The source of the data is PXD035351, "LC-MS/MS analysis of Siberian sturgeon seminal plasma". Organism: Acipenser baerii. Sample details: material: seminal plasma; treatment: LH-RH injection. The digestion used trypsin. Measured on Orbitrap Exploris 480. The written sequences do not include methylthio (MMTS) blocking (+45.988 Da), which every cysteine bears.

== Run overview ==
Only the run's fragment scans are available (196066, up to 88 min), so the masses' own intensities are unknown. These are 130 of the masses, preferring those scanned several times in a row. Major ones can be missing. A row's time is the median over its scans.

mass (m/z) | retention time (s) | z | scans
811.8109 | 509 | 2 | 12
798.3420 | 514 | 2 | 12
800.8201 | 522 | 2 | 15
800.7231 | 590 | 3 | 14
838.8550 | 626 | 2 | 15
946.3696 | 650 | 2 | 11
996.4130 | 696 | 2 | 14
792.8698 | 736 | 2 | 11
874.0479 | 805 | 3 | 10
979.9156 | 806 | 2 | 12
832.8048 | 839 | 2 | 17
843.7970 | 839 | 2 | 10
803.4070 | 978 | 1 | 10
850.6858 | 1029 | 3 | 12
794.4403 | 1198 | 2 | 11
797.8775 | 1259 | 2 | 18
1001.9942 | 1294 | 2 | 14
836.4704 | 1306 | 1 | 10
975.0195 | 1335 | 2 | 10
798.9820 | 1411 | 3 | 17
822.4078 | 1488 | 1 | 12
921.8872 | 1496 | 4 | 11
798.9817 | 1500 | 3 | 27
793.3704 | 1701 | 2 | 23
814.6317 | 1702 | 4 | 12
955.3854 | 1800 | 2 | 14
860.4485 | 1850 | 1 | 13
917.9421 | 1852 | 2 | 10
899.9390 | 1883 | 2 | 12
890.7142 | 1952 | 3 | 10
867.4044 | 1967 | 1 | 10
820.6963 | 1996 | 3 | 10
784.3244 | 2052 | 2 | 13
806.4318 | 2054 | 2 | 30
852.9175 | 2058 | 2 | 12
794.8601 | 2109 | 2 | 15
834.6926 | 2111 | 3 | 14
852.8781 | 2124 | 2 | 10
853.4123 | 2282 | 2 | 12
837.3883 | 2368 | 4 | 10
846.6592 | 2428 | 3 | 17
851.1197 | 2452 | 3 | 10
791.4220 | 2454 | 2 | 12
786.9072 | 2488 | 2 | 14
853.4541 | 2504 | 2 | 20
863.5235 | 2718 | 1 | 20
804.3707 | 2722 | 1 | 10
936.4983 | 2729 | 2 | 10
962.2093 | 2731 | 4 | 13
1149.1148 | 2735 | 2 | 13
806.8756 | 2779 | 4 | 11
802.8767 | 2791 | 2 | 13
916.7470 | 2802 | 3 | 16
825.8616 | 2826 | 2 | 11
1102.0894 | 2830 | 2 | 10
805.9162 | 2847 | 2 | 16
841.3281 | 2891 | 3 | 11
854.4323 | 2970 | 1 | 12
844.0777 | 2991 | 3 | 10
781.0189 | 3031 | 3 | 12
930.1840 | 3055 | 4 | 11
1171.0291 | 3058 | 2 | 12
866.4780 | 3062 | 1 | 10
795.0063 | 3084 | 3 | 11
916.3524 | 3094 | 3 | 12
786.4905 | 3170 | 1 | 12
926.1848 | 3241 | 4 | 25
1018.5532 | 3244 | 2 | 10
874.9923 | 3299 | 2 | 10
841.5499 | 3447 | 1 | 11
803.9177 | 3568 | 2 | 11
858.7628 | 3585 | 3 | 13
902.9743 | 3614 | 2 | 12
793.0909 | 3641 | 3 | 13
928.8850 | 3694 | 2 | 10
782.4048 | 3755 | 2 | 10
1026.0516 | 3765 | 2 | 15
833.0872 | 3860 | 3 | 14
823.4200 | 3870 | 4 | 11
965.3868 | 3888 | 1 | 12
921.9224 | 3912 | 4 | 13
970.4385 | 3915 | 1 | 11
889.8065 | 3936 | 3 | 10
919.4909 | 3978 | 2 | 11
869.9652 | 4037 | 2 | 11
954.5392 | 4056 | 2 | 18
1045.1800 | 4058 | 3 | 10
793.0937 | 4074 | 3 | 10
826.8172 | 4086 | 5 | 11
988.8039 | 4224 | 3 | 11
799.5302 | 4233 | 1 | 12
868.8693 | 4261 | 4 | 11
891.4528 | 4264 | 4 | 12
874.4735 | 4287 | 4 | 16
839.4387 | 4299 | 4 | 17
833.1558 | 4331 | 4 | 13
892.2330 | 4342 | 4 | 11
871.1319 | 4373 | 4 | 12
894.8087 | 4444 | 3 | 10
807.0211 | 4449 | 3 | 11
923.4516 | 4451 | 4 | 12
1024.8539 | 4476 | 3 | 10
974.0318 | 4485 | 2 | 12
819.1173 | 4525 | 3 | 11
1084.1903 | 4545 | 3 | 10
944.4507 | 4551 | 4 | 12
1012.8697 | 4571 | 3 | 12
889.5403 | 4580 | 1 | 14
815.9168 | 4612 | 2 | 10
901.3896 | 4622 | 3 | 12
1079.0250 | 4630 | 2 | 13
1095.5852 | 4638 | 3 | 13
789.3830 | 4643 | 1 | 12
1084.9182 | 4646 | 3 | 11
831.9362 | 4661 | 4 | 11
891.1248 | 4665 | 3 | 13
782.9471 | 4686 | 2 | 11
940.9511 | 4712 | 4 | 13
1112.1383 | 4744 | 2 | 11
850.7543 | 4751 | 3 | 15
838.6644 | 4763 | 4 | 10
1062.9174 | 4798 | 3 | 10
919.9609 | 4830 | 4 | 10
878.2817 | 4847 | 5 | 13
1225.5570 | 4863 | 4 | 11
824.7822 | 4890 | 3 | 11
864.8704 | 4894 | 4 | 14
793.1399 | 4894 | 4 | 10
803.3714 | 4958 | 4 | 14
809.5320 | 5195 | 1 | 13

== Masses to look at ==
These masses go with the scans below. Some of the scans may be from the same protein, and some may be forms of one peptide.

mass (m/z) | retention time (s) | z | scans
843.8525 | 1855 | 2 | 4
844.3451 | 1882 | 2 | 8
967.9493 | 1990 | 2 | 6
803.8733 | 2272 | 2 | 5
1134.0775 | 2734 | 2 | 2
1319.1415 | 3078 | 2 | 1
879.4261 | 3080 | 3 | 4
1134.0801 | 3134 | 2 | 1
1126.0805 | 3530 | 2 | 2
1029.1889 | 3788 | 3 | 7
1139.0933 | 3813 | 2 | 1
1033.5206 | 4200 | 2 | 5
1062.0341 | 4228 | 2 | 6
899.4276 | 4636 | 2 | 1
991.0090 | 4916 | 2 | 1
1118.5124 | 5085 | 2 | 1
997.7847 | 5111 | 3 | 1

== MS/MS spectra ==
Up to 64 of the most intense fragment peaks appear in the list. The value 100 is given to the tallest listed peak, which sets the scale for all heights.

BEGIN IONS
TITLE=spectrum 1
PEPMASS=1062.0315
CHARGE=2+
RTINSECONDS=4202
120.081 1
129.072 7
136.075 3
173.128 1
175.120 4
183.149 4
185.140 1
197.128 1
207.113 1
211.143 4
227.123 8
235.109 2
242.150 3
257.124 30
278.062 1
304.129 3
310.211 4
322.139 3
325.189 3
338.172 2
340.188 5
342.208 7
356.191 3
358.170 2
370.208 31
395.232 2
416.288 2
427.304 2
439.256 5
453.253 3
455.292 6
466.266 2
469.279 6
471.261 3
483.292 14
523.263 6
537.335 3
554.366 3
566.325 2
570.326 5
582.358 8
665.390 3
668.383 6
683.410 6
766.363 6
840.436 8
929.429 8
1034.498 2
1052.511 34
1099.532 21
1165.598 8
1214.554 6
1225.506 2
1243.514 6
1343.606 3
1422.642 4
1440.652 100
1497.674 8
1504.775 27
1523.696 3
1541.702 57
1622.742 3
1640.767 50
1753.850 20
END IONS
Assignments: imm F = 120.081; imm Y = 136.075; y1 = 175.120; internal-SF-CO = 207.113; internal-SF = 235.109; internal-QI = 242.150; b3 = 257.124; b4 = 370.208; b5-NH3 = 466.266; b5 = 483.292; y4 = 523.263; a6 = 554.366; b6 = 582.358; b7 = 683.410; y6 = 766.363; y7 = 929.429; y9 = 1099.532; y10 = 1214.554; y11 = 1343.606; y12-H2O = 1422.642; y12 = 1440.652; y13-H2O = 1523.696; y13 = 1541.702; y14-H2O = 1622.742; y14 = 1640.767; y15 = 1753.850
Best hit: GAQIIVTPEDGIYGWSFNR, 99%
From: Pantetheinase (EOD39_10749, A0A662YUQ4, Acipenser ruthenus)

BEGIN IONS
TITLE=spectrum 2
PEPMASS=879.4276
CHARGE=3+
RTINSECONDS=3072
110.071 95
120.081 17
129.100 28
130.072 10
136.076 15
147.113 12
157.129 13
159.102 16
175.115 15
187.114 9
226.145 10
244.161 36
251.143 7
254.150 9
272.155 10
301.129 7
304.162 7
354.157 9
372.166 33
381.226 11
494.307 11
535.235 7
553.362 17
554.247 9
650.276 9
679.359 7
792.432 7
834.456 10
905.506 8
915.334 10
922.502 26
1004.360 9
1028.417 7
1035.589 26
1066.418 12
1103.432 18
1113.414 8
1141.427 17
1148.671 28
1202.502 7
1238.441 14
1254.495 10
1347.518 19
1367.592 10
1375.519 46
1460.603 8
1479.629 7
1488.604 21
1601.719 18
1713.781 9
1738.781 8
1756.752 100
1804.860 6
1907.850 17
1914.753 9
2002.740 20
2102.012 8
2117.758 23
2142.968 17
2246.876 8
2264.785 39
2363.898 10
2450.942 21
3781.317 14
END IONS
Assignments: imm H = 110.071; imm Y = 136.076; y1 = 147.113; b3-H2O = 354.157; b3 = 372.166; y3 = 381.226; y4 = 494.307; b4 = 535.235; y8 = 922.502; y9 = 1035.589; b9 = 1066.418; y10 = 1148.671; a12 = 1347.518; b12 = 1375.519; a13 = 1460.603; b13 = 1488.604; b19 = 2142.968
Best hit: AYHYDAETDN(deam)GHLLIAELDIHPK, 90%
From: Pantetheinase (EOD39_10749, A0A662YUQ4, Acipenser ruthenus)

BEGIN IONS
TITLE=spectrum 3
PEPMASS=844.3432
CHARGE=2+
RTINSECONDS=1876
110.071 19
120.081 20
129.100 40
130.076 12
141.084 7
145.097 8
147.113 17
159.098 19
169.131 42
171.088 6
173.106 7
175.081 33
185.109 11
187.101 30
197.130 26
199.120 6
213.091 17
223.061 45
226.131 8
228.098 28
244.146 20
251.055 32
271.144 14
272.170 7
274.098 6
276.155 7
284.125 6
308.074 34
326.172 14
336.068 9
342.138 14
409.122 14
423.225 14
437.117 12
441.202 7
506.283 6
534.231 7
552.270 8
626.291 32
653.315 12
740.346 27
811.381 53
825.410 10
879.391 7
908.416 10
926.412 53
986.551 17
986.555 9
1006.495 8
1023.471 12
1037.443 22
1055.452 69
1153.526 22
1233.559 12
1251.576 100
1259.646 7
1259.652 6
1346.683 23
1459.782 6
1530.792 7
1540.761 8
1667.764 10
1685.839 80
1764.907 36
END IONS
Assignments: imm F = 120.081; y1 = 147.113; internal-PV = 197.130; b2 = 251.055; y2 = 276.155; internal-GEP = 284.125; b3 = 308.074; internal-EPV = 326.172; internal-CGE = 336.068; a4 = 409.122; y3 = 423.225; b4 = 437.117; y4 = 552.270; y11^2+ = 626.291; y5 = 653.315; y6 = 740.346; y7 = 811.381; y8 = 926.412; y9-H2O = 1037.443; y9 = 1055.452; y11-H2O = 1233.559; y11 = 1251.576
Best hit: TCGEPVEN(deam)ASTEFEK, 99%
From: Pantetheinase (EOD39_10749, A0A662YUQ4, Acipenser ruthenus)

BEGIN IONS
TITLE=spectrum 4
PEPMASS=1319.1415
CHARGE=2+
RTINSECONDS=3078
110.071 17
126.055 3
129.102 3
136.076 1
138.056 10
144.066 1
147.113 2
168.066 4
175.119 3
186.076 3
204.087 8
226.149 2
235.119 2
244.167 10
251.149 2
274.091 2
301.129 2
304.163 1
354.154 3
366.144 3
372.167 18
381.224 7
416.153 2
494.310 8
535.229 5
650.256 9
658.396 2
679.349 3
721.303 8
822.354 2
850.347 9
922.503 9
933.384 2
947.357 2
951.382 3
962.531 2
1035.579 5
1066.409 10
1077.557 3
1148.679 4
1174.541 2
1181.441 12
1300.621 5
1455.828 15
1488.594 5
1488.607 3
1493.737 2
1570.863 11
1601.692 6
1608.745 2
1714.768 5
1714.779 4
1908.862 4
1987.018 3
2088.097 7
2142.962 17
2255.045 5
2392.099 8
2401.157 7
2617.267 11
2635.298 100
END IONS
Assignments: imm H = 110.071; y1-H2O = 129.102; imm Y = 136.076; y1 = 147.113; internal-HP = 235.119; y2 = 244.167; internal-HL = 251.149; internal-YH = 301.129; b3-H2O = 354.154; b3 = 372.167; y3 = 381.224; y4 = 494.310; b4 = 535.229; b5 = 650.256; b6 = 721.303; b7 = 850.347; y8 = 922.503; b8-H2O = 933.384; b8 = 951.382; y9 = 1035.579; b9 = 1066.409; y10 = 1148.679; b10 = 1181.441; y13 = 1455.828; b13 = 1488.607; y14 = 1570.863; b14 = 1601.692; b15 = 1714.768; y18 = 1987.018; b19 = 2142.962
Best hit: AYHYDAETDN(deam)GHLLIAELDIHPK selected as M+1, 90%
From: Pantetheinase (EOD39_10749, A0A662YUQ4, Acipenser ruthenus)

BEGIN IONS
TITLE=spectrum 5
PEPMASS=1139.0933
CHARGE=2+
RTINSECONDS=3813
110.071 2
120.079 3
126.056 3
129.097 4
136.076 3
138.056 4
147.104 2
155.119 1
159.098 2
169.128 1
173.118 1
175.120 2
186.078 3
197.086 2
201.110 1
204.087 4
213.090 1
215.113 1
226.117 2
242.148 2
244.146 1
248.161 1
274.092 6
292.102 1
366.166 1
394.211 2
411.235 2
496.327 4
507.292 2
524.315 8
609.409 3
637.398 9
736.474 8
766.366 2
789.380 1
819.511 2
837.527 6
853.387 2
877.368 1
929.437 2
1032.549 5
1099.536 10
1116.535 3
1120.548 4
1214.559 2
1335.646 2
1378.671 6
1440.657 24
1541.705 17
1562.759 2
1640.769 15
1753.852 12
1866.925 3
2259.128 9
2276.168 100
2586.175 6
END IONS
Compared with scan 1, this peptide measures about 154.12 Da heavier. Shared peaks include that scan's y6, y7, y9, y10, y12, y13, y14 and y15. Moved by the same mass: that scan's b6 to 736.474 (b7 here), b7 to 837.527 (b8 here).
Assignments: imm F = 120.079; imm Y = 136.076; b1 = 155.119; y1 = 175.120; b4-NH3 = 394.211; b4 = 411.235; a5 = 496.327; b5-NH3 = 507.292; b5 = 524.315; a6 = 609.409; b6 = 637.398; b7 = 736.474; y6 = 766.366; b8-H2O = 819.511; b8 = 837.527; y7 = 929.437; y9 = 1099.536; y10 = 1214.559; y12 = 1440.657; y13 = 1541.705; y14 = 1640.769; y15 = 1753.852; y16 = 1866.925
Best hit: (+26)-KGAQIIVTPEDGIYGWSFNR, 75%
From: Pantetheinase (EOD39_10749, A0A662YUQ4, Acipenser ruthenus), if the peptide is right

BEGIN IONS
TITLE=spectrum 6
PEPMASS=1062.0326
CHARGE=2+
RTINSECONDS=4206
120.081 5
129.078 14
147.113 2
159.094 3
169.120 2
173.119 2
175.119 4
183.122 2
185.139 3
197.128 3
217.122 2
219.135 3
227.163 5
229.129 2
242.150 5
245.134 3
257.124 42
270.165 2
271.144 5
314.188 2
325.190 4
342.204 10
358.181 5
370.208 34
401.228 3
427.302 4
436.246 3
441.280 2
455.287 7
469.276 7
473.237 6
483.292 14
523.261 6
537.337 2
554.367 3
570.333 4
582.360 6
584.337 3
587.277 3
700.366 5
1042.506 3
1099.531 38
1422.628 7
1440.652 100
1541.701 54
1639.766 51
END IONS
Same precursor as scan 1 and at about the same time. Shared peaks include that scan's b4, b5, b6, y1, y4, y9, y12 and y13.
Assignments: imm F = 120.081; imm W = 159.094; y1 = 175.119; a3 = 229.129; internal-QI = 242.150; b3 = 257.124; b4 = 370.208; b5 = 483.292; y4 = 523.261; a6 = 554.367; b6 = 582.360; y8 = 1042.506; y9 = 1099.531; y12 = 1440.652; y13 = 1541.701
Best hit: GAQIIVTPEDGIYGWSFNR, 99%
From: Pantetheinase (EOD39_10749, A0A662YUQ4, Acipenser ruthenus)

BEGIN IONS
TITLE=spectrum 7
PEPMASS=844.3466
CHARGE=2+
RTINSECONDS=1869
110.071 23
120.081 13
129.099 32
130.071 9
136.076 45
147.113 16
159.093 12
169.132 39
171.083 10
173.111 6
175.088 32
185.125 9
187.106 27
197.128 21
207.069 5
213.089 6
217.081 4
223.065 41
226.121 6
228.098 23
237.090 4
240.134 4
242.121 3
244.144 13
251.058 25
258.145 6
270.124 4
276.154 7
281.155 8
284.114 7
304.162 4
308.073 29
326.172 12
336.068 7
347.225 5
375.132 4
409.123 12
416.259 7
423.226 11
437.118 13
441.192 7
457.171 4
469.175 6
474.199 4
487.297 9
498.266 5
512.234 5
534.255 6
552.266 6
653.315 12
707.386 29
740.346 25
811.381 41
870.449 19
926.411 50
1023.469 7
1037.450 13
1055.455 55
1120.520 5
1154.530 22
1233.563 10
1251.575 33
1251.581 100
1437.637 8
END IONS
Same precursor as scan 3 and at about the same time. Recurring here: scan 3's y3, y4, y5, y6, y7, y8, y9 and y11.
Assignments: imm F = 120.081; y1 = 147.113; y2-H2O = 258.145; y2 = 276.154; b3 = 308.073; internal-EPV = 326.172; internal-CGE = 336.068; a4 = 409.123; y3 = 423.226; b4 = 437.118; internal-PVEN(deam)A = 512.234; y4-H2O = 534.255; y4 = 552.266; y5 = 653.315; y6 = 740.346; y7 = 811.381; y8 = 926.411; y9-H2O = 1037.450; y9 = 1055.455; y10 = 1154.530; y11-H2O = 1233.563; y11 = 1251.575; y13 = 1437.637
Best hit: TCGEPVEN(deam)ASTEFEK, 99%
From: Pantetheinase (EOD39_10749, A0A662YUQ4, Acipenser ruthenus)

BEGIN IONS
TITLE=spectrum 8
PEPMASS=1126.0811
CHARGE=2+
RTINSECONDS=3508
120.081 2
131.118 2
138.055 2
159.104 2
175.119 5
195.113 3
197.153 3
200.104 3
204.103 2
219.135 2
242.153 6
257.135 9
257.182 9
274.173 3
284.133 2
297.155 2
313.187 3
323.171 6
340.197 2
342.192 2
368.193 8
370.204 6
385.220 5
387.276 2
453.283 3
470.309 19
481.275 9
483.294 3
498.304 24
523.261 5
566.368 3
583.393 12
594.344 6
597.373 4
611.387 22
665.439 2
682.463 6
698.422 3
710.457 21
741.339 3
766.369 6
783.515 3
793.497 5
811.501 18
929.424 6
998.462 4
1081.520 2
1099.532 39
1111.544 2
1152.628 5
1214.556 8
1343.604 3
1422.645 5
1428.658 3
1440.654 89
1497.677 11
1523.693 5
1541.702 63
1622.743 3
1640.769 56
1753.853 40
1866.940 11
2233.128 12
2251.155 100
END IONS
Relative to scan 6, this peptide measures about 128.10 Da heavier. Recurring here: that scan's y1, y4, y9, y12 and y13. Moved by the same mass: that scan's b3 to 385.220 (b4 here), b4 to 498.304 (b5 here), b5 to 611.387 (b6 here), b6 to 710.457 (b7 here).
Assignments: imm F = 120.081; y1 = 175.119; internal-AQ = 200.104; internal-AQI = 313.187; b4-NH3 = 368.193; b4 = 385.220; a5 = 470.309; b5-NH3 = 481.275; b5 = 498.304; y4 = 523.261; a6 = 583.393; b6 = 611.387; a7 = 682.463; b7 = 710.457; y6 = 766.369; b8-H2O = 793.497; b8 = 811.501; y7 = 929.424; y9-H2O = 1081.520; y9 = 1099.532; b11 = 1152.628; y10 = 1214.556; y11 = 1343.604; y12-H2O = 1422.645; y12 = 1440.654; y13-H2O = 1523.693; y13 = 1541.702; y14 = 1640.769; y15 = 1753.853; y16 = 1866.940; precursor = 2251.155
Best hit: KGAQIIVTPEDGIYGWSFNR, 99%
From: Pantetheinase (EOD39_10749, A0A662YUQ4, Acipenser ruthenus)

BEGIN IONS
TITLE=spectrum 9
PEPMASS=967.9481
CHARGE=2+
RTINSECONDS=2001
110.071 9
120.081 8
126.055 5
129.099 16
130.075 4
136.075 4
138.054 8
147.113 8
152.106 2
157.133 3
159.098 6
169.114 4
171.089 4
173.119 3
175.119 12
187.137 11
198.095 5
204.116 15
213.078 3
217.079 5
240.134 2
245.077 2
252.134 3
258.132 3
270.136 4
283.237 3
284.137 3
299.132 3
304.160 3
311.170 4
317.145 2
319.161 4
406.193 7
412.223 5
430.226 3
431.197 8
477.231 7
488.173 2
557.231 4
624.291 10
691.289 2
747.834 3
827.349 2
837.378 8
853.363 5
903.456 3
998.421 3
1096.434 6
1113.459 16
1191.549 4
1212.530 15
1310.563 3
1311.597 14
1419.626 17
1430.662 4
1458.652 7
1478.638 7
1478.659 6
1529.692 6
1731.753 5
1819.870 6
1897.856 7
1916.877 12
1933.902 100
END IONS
Assignments: imm F = 120.081; imm Y = 136.075; y1 = 147.113; y3 = 319.161; y4 = 406.193; y5 = 477.231; b9^2+ = 557.231; y6 = 624.291; b8 = 998.421; b9-NH3 = 1096.434; b9 = 1113.459; b10 = 1212.530; b11 = 1311.597; a12 = 1430.662; b12 = 1458.652; b13 = 1529.692; b15 = 1731.753; y16 = 1819.870
Best hit: DGRYQYNTDVVFASDGK, 99%
From: Pantetheinase (EOD39_10749, A0A662YUQ4, Acipenser ruthenus)

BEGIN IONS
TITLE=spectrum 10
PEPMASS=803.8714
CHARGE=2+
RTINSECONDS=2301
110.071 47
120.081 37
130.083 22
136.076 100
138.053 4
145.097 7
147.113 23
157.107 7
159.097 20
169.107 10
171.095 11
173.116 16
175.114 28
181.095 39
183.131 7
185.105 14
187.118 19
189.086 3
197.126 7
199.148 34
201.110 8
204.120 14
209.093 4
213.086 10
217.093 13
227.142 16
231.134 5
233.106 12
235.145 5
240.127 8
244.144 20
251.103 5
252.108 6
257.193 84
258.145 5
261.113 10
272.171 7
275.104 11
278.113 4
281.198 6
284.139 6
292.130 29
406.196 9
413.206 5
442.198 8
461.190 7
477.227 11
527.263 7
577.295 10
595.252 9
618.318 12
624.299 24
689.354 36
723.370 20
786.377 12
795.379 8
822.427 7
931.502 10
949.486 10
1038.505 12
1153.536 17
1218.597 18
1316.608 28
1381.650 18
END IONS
Compared with scan 9, the neutral mass is about 328.15 Da lighter. Recurring here: scan 9's y1, y4, y5 and y6.
Assignments: imm F = 120.081; imm Y = 136.076; y1 = 147.113; b2-NH3 = 275.104; b2 = 292.130; y4 = 406.196; y5 = 477.227; y6 = 624.299; y7 = 723.370; y8 = 822.427; y10 = 1038.505
Best hit: YQYNTDVVFASDGK, 99%
From: Pantetheinase (EOD39_10749, A0A662YUQ4, Acipenser ruthenus)

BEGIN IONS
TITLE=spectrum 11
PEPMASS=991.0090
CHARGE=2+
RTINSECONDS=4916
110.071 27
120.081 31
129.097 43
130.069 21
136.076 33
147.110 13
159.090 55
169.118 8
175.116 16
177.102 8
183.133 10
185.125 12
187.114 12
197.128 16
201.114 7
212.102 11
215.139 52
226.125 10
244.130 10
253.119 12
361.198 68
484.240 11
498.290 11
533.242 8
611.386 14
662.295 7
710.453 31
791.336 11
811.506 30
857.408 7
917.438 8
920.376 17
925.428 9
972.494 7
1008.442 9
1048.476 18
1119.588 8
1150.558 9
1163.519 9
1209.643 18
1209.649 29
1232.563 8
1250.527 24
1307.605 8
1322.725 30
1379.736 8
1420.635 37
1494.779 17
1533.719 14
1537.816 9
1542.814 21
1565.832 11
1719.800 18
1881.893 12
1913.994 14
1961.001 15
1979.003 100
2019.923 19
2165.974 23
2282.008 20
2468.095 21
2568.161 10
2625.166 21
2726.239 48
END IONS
Against scan 8, the neutral mass is about 270.14 Da lighter. Recurring here: scan 8's b6, b7 and b8. Shifted by that mass: that scan's y4 to 253.119 (y2 here).
Assignments: imm F = 120.081; imm Y = 136.076; imm W = 159.090; y2 = 253.119; b6 = 611.386; b7 = 710.453; b8 = 811.506; b12 = 1209.649; b13 = 1322.725; b15 = 1542.814
Best hit: KGAQIIVTPEDGIYGWSF, 90%
From: Pantetheinase (EOD39_10749, A0A662YUQ4, Acipenser ruthenus)

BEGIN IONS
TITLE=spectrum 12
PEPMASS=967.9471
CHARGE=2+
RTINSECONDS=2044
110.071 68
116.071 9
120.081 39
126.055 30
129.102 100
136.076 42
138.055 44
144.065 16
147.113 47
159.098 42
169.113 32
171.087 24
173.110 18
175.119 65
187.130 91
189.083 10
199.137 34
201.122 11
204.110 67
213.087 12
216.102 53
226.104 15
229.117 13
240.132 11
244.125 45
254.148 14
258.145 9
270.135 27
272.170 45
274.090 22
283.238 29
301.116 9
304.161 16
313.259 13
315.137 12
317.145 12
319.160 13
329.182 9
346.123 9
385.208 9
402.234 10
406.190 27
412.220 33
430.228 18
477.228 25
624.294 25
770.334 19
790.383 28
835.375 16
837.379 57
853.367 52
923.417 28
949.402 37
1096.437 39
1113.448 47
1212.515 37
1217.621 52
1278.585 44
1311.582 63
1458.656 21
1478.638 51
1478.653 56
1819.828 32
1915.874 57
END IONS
The same precursor as scan 9. The peaks in common include scan 9's b10, b11, b12, y1, y3, y4, y5 and y6.
Assignments: imm F = 120.081; y1-H2O = 129.102; imm Y = 136.076; y1 = 147.113; y3 = 319.160; y4 = 406.190; y5 = 477.228; y6 = 624.294; b9-NH3 = 1096.437; b9 = 1113.448; b10 = 1212.515; b11 = 1311.582; b12 = 1458.656; y16 = 1819.828
Best hit: DGRYQYNTDVVFASDGK, 98%
From: Pantetheinase (EOD39_10749, A0A662YUQ4, Acipenser ruthenus)

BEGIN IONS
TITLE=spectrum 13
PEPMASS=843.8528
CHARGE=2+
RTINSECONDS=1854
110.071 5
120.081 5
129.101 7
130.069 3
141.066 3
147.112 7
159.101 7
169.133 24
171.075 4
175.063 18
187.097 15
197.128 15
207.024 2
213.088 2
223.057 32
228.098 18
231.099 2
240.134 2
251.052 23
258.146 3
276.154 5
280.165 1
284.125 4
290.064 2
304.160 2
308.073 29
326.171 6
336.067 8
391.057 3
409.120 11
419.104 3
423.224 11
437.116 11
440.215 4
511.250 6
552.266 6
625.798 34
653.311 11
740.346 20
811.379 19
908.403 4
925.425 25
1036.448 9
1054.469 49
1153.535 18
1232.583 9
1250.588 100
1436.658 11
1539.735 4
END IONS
Relative to scan 3, the neutral mass is about 0.98 Da lighter. The peaks in common include that scan's b4, y1, y2, y3, y4, y5, y6 and y7. Shifted by that mass, divided by the ion's charge: scan 3's y8 to 925.425, y9 to 1054.469, y11 to 1250.588, y11^2+ to 625.798.
Assignments: imm F = 120.081; y1-H2O = 129.101; y1 = 147.112; internal-PV-CO = 169.133; internal-PV = 197.128; internal-CG = 207.024; internal-TE-H2O = 213.088; a2 = 223.057; internal-TE = 231.099; b2 = 251.052; y2-H2O = 258.146; y2 = 276.154; internal-GEP = 284.125; b3-H2O = 290.064; b3 = 308.073; internal-EPV = 326.171; internal-CGE = 336.067; a4 = 409.120; b4-H2O = 419.104; y3 = 423.224; b4 = 437.116; internal-PVEN = 440.215; internal-PVENA = 511.250; y4 = 552.266; y11^2+ = 625.798; y5 = 653.311; y6 = 740.346; y7 = 811.379; y8-NH3 = 908.403; y8 = 925.425; y9-H2O = 1036.448; y9 = 1054.469; y10 = 1153.535; y11-H2O = 1232.583; y11 = 1250.588; y13 = 1436.658
Best hit: TCGEPVENASTEFEK, 99%
From: Pantetheinase (EOD39_10749, A0A662YUQ4, Acipenser ruthenus)

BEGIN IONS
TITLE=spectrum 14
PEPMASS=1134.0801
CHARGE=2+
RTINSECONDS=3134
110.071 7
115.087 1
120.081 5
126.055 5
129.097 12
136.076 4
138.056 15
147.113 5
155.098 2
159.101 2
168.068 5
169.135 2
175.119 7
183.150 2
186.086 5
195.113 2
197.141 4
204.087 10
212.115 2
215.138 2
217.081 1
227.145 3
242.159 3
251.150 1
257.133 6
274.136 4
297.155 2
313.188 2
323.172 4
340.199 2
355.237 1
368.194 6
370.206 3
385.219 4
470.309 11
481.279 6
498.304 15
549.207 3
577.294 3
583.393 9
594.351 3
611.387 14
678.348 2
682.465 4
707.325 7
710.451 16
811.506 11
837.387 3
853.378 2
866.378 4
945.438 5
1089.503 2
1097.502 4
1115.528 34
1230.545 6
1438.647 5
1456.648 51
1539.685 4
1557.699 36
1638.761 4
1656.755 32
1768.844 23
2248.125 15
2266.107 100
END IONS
Assignments: imm F = 120.081; imm Y = 136.076; y1 = 175.119; internal-AQI = 313.188; b4-NH3 = 368.194; internal-GAQI = 370.206; b4 = 385.219; a5 = 470.309; b5-NH3 = 481.279; b5 = 498.304; a6 = 583.393; b6 = 611.387; a7 = 682.465; y5-H2O = 707.325; b7 = 710.451; b8 = 811.506; y9-H2O = 1097.502; y9 = 1115.528; y10 = 1230.545; y12-H2O = 1438.647; y12 = 1456.648; y13-H2O = 1539.685; y13 = 1557.699; y14-H2O = 1638.761; y14 = 1656.755
Best hit: KGAQIIVTPEDGIYGW(ox)SFNR, 35%
From: Pantetheinase (EOD39_10749, A0A662YUQ4, Acipenser ruthenus), if the peptide is right

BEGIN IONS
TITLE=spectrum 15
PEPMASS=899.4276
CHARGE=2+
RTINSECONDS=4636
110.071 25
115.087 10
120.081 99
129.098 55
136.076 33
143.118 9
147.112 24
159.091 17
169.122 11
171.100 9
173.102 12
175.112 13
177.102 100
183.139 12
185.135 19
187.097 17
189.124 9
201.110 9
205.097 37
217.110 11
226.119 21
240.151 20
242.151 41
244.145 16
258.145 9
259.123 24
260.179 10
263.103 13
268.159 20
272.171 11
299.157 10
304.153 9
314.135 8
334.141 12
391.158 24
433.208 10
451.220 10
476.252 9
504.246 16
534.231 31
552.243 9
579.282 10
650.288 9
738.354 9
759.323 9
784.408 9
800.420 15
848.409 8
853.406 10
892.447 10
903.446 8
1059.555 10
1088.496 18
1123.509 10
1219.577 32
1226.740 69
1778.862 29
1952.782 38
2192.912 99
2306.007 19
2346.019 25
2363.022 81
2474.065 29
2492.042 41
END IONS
Assignments: imm F = 120.081; imm Y = 136.076; y2 = 189.124; b2 = 258.145; y3 = 304.153; y4-H2O = 433.208; y4 = 451.220; y5-H2O = 504.246; y6 = 579.282; b6 = 759.323; b9-H2O = 1088.496; b10 = 1219.577
Best hit: EKQEDELYALGAFDGL, 80%
From: Pantetheinase (EOD39_10749, A0A662YUQ4, Acipenser ruthenus), if the peptide is right

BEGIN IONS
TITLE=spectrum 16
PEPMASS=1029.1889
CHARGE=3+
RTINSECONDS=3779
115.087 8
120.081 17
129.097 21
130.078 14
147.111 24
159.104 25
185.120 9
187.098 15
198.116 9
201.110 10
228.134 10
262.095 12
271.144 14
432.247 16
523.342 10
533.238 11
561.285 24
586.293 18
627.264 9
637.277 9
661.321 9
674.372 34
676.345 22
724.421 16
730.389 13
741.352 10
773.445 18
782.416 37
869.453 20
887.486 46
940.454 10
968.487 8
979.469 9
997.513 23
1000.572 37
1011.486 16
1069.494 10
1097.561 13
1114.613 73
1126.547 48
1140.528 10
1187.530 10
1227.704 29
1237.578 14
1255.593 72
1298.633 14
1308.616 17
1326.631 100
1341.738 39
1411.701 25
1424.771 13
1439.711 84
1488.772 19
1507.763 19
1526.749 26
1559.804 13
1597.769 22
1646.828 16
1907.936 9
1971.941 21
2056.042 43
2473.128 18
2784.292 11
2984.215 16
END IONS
Assignments: y1 = 147.111; internal-VQ = 228.134; y4 = 432.247; y5 = 561.285; b5 = 586.293; y6 = 674.372; y7 = 773.445; b7 = 782.416; b8 = 869.453; y8 = 887.486; b9 = 997.513; y9 = 1000.572; y10 = 1114.613; b10 = 1126.547; y11 = 1227.704; b11-H2O = 1237.578; b11 = 1255.593; a12 = 1298.633; b12-H2O = 1308.616; b12 = 1326.631; y12 = 1341.738; b26-H2O^2+ = 1411.701; y13-CH4SO = 1424.771; b13 = 1439.711; y13 = 1488.772; b14 = 1526.749; y14 = 1559.804; b15 = 1597.769; y15 = 1646.828; b18-CH4SO = 1907.936; b18 = 1971.941
Best hit: SVQDRPVSQEEALSAM(ox)NLNLNVLEDAVK, 99%
From: Pantetheinase (EOD39_10749, A0A662YUQ4, Acipenser ruthenus)

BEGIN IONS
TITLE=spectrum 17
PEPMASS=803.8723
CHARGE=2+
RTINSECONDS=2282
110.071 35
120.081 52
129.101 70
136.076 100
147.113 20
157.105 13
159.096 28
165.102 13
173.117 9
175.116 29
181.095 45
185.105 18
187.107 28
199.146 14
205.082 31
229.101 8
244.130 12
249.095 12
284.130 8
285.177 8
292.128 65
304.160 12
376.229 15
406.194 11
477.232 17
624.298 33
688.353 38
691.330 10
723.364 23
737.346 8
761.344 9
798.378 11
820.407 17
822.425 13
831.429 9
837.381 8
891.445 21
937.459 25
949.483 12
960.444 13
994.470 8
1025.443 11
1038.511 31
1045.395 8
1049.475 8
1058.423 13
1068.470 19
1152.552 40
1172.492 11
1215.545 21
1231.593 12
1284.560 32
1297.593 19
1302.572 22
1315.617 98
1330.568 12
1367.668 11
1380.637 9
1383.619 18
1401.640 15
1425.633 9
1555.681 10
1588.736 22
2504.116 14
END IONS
Same precursor as scan 10 and at about the same time. Shared peaks include scan 10's b2, y1, y4, y5, y6, y7, y8 and y10.
Assignments: imm F = 120.081; y1-H2O = 129.101; imm Y = 136.076; y1 = 147.113; y2-NH3 = 187.107; internal-VV = 199.146; b2 = 292.128; y4 = 406.194; y5 = 477.232; y6 = 624.298; y7 = 723.364; y8 = 822.425; y9 = 937.459; y10 = 1038.511; y11 = 1152.552; y12-H2O = 1297.593; y12 = 1315.617
Best hit: YQYNTDVVFASDGK, 99%
From: Pantetheinase (EOD39_10749, A0A662YUQ4, Acipenser ruthenus)

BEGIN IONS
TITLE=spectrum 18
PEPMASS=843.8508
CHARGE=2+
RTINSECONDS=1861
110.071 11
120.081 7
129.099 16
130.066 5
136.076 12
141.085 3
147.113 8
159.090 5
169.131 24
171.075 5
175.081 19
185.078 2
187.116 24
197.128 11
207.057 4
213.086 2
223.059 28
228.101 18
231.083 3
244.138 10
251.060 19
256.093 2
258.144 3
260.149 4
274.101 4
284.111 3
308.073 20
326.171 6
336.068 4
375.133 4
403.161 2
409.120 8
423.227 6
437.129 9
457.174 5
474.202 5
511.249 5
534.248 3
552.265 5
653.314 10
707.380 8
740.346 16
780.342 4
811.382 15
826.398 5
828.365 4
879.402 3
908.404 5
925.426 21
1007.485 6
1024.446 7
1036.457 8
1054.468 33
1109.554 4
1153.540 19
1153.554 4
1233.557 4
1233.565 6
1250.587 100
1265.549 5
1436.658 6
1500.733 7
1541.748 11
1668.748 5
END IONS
The same precursor as scan 13 and at about the same time. Recurring here: that scan's y5, y6, y7, y8, y9, y10, y11 and y13.
Assignments: imm F = 120.081; y1 = 147.113; internal-PV = 197.128; a2 = 223.059; y2-H2O = 258.144; b3 = 308.073; internal-EPV = 326.171; internal-CGE = 336.068; y3 = 423.227; internal-PVENA = 511.249; y4 = 552.265; y5 = 653.314; y6 = 740.346; y7 = 811.382; y8-NH3 = 908.404; y8 = 925.426; y9-H2O = 1036.457; y9 = 1054.468; y10 = 1153.540; y11-NH3 = 1233.565; y11 = 1250.587; y13 = 1436.658
Best hit: TCGEPVENASTEFEK, 99%
From: Pantetheinase (EOD39_10749, A0A662YUQ4, Acipenser ruthenus)

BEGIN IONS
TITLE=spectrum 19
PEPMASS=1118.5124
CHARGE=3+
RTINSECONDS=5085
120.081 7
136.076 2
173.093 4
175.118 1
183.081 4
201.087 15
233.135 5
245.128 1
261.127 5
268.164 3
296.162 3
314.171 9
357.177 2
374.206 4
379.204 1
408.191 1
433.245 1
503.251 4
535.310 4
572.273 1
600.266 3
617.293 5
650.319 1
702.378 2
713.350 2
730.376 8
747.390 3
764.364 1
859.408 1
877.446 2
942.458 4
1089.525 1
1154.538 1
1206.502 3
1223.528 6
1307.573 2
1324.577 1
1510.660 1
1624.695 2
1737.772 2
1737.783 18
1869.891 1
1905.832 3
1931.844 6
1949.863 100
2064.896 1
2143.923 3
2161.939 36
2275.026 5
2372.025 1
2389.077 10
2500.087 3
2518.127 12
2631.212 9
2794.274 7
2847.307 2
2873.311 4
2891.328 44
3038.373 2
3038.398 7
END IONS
Assignments: imm F = 120.081; imm Y = 136.076; a2 = 173.093; y1 = 175.118; b2 = 201.087; internal-FP = 245.128; b3-H2O = 296.162; b3 = 314.171; internal-LEN = 357.177; internal-PYL = 374.206; y3 = 379.204; internal-FPY = 408.191; internal-PYLE = 503.251; y4 = 535.310; internal-PYLEN = 617.293; internal-PYLENI = 730.376; y6 = 747.390; y7-NH3 = 859.408; y10-NH3 = 1206.502; y10 = 1223.528; y11 = 1324.577; y12 = 1510.660; y13 = 1624.695; y14 = 1737.783; y16-H2O = 1931.844; y16 = 1949.863; y17 = 2064.896; y18-H2O = 2143.923; y18 = 2161.939; y19 = 2275.026; y20-NH3 = 2372.025; y20 = 2389.077; y21-H2O = 2500.087; y21 = 2518.127; y22 = 2631.212; y23 = 2794.274; y24-H2O = 2873.311; y24 = 2891.328; y25 = 3038.373
Best hit: EAIFPYLENIPDPDINWTPCTEPDRFGR selected as M+2, 99%
From: Pantetheinase (EOD39_10749, A0A662YUQ4, Acipenser ruthenus)

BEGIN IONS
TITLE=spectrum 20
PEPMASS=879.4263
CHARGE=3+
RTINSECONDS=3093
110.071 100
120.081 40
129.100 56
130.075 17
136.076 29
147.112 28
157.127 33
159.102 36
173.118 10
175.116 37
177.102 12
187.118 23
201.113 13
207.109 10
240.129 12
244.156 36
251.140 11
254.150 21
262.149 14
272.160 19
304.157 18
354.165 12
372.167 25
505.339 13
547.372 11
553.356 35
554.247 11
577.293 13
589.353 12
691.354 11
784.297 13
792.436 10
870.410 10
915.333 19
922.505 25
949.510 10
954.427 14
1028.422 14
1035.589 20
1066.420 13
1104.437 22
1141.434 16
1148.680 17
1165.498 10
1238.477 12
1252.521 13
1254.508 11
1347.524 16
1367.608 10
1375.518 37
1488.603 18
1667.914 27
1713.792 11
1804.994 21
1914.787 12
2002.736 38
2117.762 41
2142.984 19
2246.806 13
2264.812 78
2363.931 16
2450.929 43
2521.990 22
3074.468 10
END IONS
The same precursor as scan 2 and at about the same time. Recurring here: scan 2's b9, b12, b13, b19, y1, y8, y9 and y10.
Assignments: imm H = 110.071; imm Y = 136.076; y1 = 147.112; b3 = 372.167; y8 = 922.505; y17-H2O^2+ = 949.510; y9 = 1035.589; b9 = 1066.420; y10 = 1148.680; b11 = 1238.477; a12 = 1347.524; b12 = 1375.518; b13 = 1488.603; y15-H2O = 1667.914; b19 = 2142.984
Best hit: AYHYDAETDN(deam)GHLLIAELDIHPK, 85%
From: Pantetheinase (EOD39_10749, A0A662YUQ4, Acipenser ruthenus)

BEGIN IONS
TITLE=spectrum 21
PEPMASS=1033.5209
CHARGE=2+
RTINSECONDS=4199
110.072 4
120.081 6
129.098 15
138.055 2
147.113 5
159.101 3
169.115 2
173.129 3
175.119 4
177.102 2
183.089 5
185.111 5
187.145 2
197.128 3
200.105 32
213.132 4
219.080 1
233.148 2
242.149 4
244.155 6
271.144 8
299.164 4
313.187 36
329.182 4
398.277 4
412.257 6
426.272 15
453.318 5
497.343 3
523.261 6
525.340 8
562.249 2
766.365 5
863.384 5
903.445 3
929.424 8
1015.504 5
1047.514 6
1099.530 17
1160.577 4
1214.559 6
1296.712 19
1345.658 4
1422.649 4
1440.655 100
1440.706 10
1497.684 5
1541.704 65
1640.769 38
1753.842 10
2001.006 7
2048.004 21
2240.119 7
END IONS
Against scan 1, the neutral mass is about 57.02 Da lighter. The peaks in common include that scan's y6, y7, y9, y10, y12, y13, y14 and y15. Moved by the same mass: that scan's b3 to 200.105 (b2 here), b4 to 313.187 (b3 here), b5 to 426.272 (b4 here), b6 to 525.340 (b5 here).
Assignments: imm F = 120.081; y1 = 175.119; b2 = 200.105; internal-QI = 242.149; b3 = 313.187; a4 = 398.277; b4 = 426.272; a5 = 497.343; y4 = 523.261; b5 = 525.340; y6 = 766.365; y7 = 929.424; y9 = 1099.530; y10 = 1214.559; y12-H2O = 1422.649; y12 = 1440.655; y13 = 1541.704; y14 = 1640.769; y15 = 1753.842
Best hit: AQIIVTPEDGIYGWSFNR, 99%
From: Pantetheinase (EOD39_10749, A0A662YUQ4, Acipenser ruthenus)

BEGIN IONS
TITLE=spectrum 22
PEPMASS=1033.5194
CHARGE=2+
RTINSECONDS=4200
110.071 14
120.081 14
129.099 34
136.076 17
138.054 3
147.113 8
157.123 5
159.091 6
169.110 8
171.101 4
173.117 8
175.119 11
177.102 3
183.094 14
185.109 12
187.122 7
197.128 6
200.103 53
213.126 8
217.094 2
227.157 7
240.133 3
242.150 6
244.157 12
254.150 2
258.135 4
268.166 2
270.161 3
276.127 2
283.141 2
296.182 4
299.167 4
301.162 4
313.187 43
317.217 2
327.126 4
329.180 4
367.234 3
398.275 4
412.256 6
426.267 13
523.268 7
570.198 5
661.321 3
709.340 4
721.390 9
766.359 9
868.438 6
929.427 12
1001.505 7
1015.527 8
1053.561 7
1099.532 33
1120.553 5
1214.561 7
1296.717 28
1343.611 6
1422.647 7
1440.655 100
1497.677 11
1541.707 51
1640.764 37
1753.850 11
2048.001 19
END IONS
Same precursor as scan 21 and at about the same time. The peaks in common include that scan's y6, y7, y9, y10, y12, y13, y14 and y15.
Assignments: imm F = 120.081; imm Y = 136.076; imm W = 159.091; y1 = 175.119; b2 = 200.103; internal-QI = 242.150; b3 = 313.187; a4 = 398.275; b4 = 426.267; y4 = 523.268; y5 = 709.340; y6 = 766.359; y15-H2O^2+ = 868.438; y7 = 929.427; y9 = 1099.532; y10 = 1214.561; y11 = 1343.611; y12-H2O = 1422.647; y12 = 1440.655; y13 = 1541.707; y14 = 1640.764; y15 = 1753.850
Best hit: AQIIVTPEDGIYGWSFNR, 99%
From: Pantetheinase (EOD39_10749, A0A662YUQ4, Acipenser ruthenus)

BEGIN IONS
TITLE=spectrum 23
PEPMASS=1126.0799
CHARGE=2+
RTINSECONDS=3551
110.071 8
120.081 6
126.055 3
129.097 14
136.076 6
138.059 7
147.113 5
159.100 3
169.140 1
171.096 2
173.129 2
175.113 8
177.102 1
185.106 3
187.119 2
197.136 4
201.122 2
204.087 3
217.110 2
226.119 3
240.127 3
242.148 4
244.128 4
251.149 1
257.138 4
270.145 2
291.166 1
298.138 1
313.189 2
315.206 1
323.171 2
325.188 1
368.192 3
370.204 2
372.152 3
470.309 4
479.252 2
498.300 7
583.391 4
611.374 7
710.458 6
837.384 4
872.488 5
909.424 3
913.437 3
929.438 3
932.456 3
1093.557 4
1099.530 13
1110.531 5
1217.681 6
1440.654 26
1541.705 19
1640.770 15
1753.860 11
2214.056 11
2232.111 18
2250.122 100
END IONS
Same precursor as scan 8. The peaks in common include that scan's b5, b7, y7, y9, y12, y13, y14 and y15.
Assignments: imm F = 120.081; imm Y = 136.076; internal-AQI = 313.189; b4-NH3 = 368.192; a5 = 470.309; b5 = 498.300; b7 = 710.458; y7 = 929.438; y9 = 1099.530; y12 = 1440.654; y13 = 1541.705; y14 = 1640.770; y15 = 1753.860
Best hit: KGAQIIVTPEDGIYGWSFNR, 90%
From: Pantetheinase (EOD39_10749, A0A662YUQ4, Acipenser ruthenus)

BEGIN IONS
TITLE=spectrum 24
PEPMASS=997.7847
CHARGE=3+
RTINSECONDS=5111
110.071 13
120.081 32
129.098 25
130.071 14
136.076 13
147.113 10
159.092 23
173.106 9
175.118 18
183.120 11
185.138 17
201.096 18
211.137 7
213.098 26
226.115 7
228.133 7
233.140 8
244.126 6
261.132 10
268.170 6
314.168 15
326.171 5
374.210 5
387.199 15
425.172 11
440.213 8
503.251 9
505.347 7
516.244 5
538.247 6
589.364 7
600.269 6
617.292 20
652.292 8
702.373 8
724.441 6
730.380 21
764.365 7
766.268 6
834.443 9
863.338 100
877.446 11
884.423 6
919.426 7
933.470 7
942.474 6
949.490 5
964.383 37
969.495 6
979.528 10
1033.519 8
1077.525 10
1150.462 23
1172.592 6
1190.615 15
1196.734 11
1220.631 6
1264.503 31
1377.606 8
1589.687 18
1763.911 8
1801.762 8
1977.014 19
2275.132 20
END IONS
Assignments: imm F = 120.081; imm Y = 136.076; imm W = 159.092; y1 = 175.118; internal-NI = 228.133; b3 = 314.168; internal-IPD = 326.171; internal-PYL = 374.210; y3 = 387.199; internal-NIPD = 440.213; internal-PYLE = 503.251; y4 = 516.244; internal-PDPDI = 538.247; y5-NH3 = 600.269; y5 = 617.292; internal-PDPDIN = 652.292; internal-PYLENI = 730.380; b7 = 834.443; y7 = 863.338; y8 = 964.383; b9 = 1077.525; y9 = 1150.462; b10-H2O = 1172.592; b10 = 1190.615; y10 = 1264.503; y11 = 1377.606; y13 = 1589.687; y15 = 1801.762
Best hit: EAIFPYLENIPDPDINWTPCTEPDR, 99%
From: Pantetheinase (EOD39_10749, A0A662YUQ4, Acipenser ruthenus)

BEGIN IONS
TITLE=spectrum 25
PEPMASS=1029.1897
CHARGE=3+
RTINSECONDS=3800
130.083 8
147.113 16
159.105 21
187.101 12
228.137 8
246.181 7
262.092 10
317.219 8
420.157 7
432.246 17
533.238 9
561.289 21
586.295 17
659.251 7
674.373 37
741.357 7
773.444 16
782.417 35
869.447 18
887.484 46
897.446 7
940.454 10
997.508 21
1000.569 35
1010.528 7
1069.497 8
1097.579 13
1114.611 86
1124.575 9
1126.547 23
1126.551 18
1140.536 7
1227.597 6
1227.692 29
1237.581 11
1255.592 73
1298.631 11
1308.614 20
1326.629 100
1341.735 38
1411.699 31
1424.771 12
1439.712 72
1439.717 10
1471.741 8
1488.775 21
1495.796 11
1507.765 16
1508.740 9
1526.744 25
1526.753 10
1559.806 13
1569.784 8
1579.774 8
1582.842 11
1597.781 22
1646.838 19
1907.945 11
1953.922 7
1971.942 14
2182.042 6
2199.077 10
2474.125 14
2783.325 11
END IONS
Same precursor as scan 16 and at about the same time. Recurring here: that scan's y8, y9, y10, y11, y12, y13, y14 and y15.
Assignments: y1 = 147.113; internal-VQ = 228.137; y2 = 246.181; y3 = 317.219; internal-SAM(ox)N = 420.157; y4 = 432.246; y5 = 561.289; b5 = 586.295; y6 = 674.373; y7 = 773.444; b7 = 782.417; b8 = 869.447; y8 = 887.484; b9 = 997.508; y9 = 1000.569; y10-NH3 = 1097.579; y10 = 1114.611; b10 = 1126.547; a11 = 1227.597; y11 = 1227.692; b11-H2O = 1237.581; b11 = 1255.592; a12 = 1298.631; b12-H2O = 1308.614; b12 = 1326.629; y12 = 1341.735; b26-H2O^2+ = 1411.699; y13-CH4SO = 1424.771; b13 = 1439.712; y13-NH3 = 1471.741; y13 = 1488.775; b14-H2O = 1508.740; b14 = 1526.744; y14 = 1559.806; a15 = 1569.784; b15-H2O = 1579.774; y15-CH4SO = 1582.842; b15 = 1597.781; y15 = 1646.838; b18-CH4SO = 1907.945; b18-H2O = 1953.922; b18 = 1971.942; b20-NH3 = 2182.042; b20 = 2199.077
Best hit: SVQDRPVSQEEALSAM(ox)NLNLNVLEDAVK, 99%
From: Pantetheinase (EOD39_10749, A0A662YUQ4, Acipenser ruthenus)

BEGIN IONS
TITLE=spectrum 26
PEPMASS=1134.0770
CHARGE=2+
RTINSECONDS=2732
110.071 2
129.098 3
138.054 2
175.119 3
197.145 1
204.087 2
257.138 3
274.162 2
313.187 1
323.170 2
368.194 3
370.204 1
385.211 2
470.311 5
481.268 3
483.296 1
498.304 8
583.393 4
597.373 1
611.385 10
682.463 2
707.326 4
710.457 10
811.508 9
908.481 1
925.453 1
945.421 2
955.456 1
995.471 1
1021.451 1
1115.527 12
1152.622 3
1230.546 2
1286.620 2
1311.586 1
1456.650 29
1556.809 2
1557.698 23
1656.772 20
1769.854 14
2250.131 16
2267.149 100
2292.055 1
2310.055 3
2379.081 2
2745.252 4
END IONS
Assignments: y1 = 175.119; internal-AQI = 313.187; b4-NH3 = 368.194; a5 = 470.311; b5 = 498.304; a6 = 583.393; b6 = 611.385; a7 = 682.463; y5-H2O = 707.326; b7 = 710.457; b8 = 811.508; y7 = 945.421; y9 = 1115.527; b11 = 1152.622; y10 = 1230.546; y12 = 1456.650; y13 = 1557.698; y14 = 1656.772; y15 = 1769.854; precursor = 2267.149
Best hit: KGAQIIVTPEDGIYGW(ox)SFNR, 35%
From: Pantetheinase (EOD39_10749, A0A662YUQ4, Acipenser ruthenus), if the peptide is right

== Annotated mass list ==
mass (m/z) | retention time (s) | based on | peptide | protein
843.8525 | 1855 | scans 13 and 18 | TCGEPVENASTEFEK | Pantetheinase (A0A662YUQ4)
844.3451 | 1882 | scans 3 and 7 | TCGEPVEN(deam)ASTEFEK | Pantetheinase (A0A662YUQ4)
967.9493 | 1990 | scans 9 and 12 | DGRYQYNTDVVFASDGK | Pantetheinase (A0A662YUQ4)
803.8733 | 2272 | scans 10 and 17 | YQYNTDVVFASDGK | Pantetheinase (A0A662YUQ4)
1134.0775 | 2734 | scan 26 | KGAQIIVTPEDGIYGW(ox)SFNR (only a guess) | Pantetheinase (A0A662YUQ4), if the peptide is right
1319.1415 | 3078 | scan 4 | AYHYDAETDN(deam)GHLLIAELDIHPK selected as M+1 | Pantetheinase (A0A662YUQ4)
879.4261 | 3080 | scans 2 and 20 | AYHYDAETDN(deam)GHLLIAELDIHPK | Pantetheinase (A0A662YUQ4)
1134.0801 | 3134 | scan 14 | KGAQIIVTPEDGIYGW(ox)SFNR (only a guess) | Pantetheinase (A0A662YUQ4), if the peptide is right
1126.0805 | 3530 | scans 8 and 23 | KGAQIIVTPEDGIYGWSFNR | Pantetheinase (A0A662YUQ4)
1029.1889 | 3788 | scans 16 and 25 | SVQDRPVSQEEALSAM(ox)NLNLNVLEDAVK | Pantetheinase (A0A662YUQ4)
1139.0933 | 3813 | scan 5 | (+26)-KGAQIIVTPEDGIYGWSFNR (uncertain) | Pantetheinase (A0A662YUQ4), if the peptide is right
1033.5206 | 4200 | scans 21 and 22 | AQIIVTPEDGIYGWSFNR | Pantetheinase (A0A662YUQ4)
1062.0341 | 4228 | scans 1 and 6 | GAQIIVTPEDGIYGWSFNR | Pantetheinase (A0A662YUQ4)
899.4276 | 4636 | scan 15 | EKQEDELYALGAFDGL (uncertain) | Pantetheinase (A0A662YUQ4), if the peptide is right
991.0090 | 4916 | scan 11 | KGAQIIVTPEDGIYGWSF | Pantetheinase (A0A662YUQ4)
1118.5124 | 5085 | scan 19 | EAIFPYLENIPDPDINWTPCTEPDRFGR selected as M+2 | Pantetheinase (A0A662YUQ4)
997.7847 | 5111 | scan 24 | EAIFPYLENIPDPDINWTPCTEPDR | Pantetheinase (A0A662YUQ4)

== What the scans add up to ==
- Scans 1, 2, 3, 4, 6, 7, 8, 9, 10, 11, 12, 13, 16, 17, 18, 19, 20, 21, 22, 23, 24 and 25: 11 peptides of Pantetheinase (EOD39_10749, A0A662YUQ4, Acipenser ruthenus). These scans cover residues 640-667, 672-719, 757-773, 889-911 and 1015-1029 of its 1061 residues. Scans 5, 14, 15 and 26 may belong here too.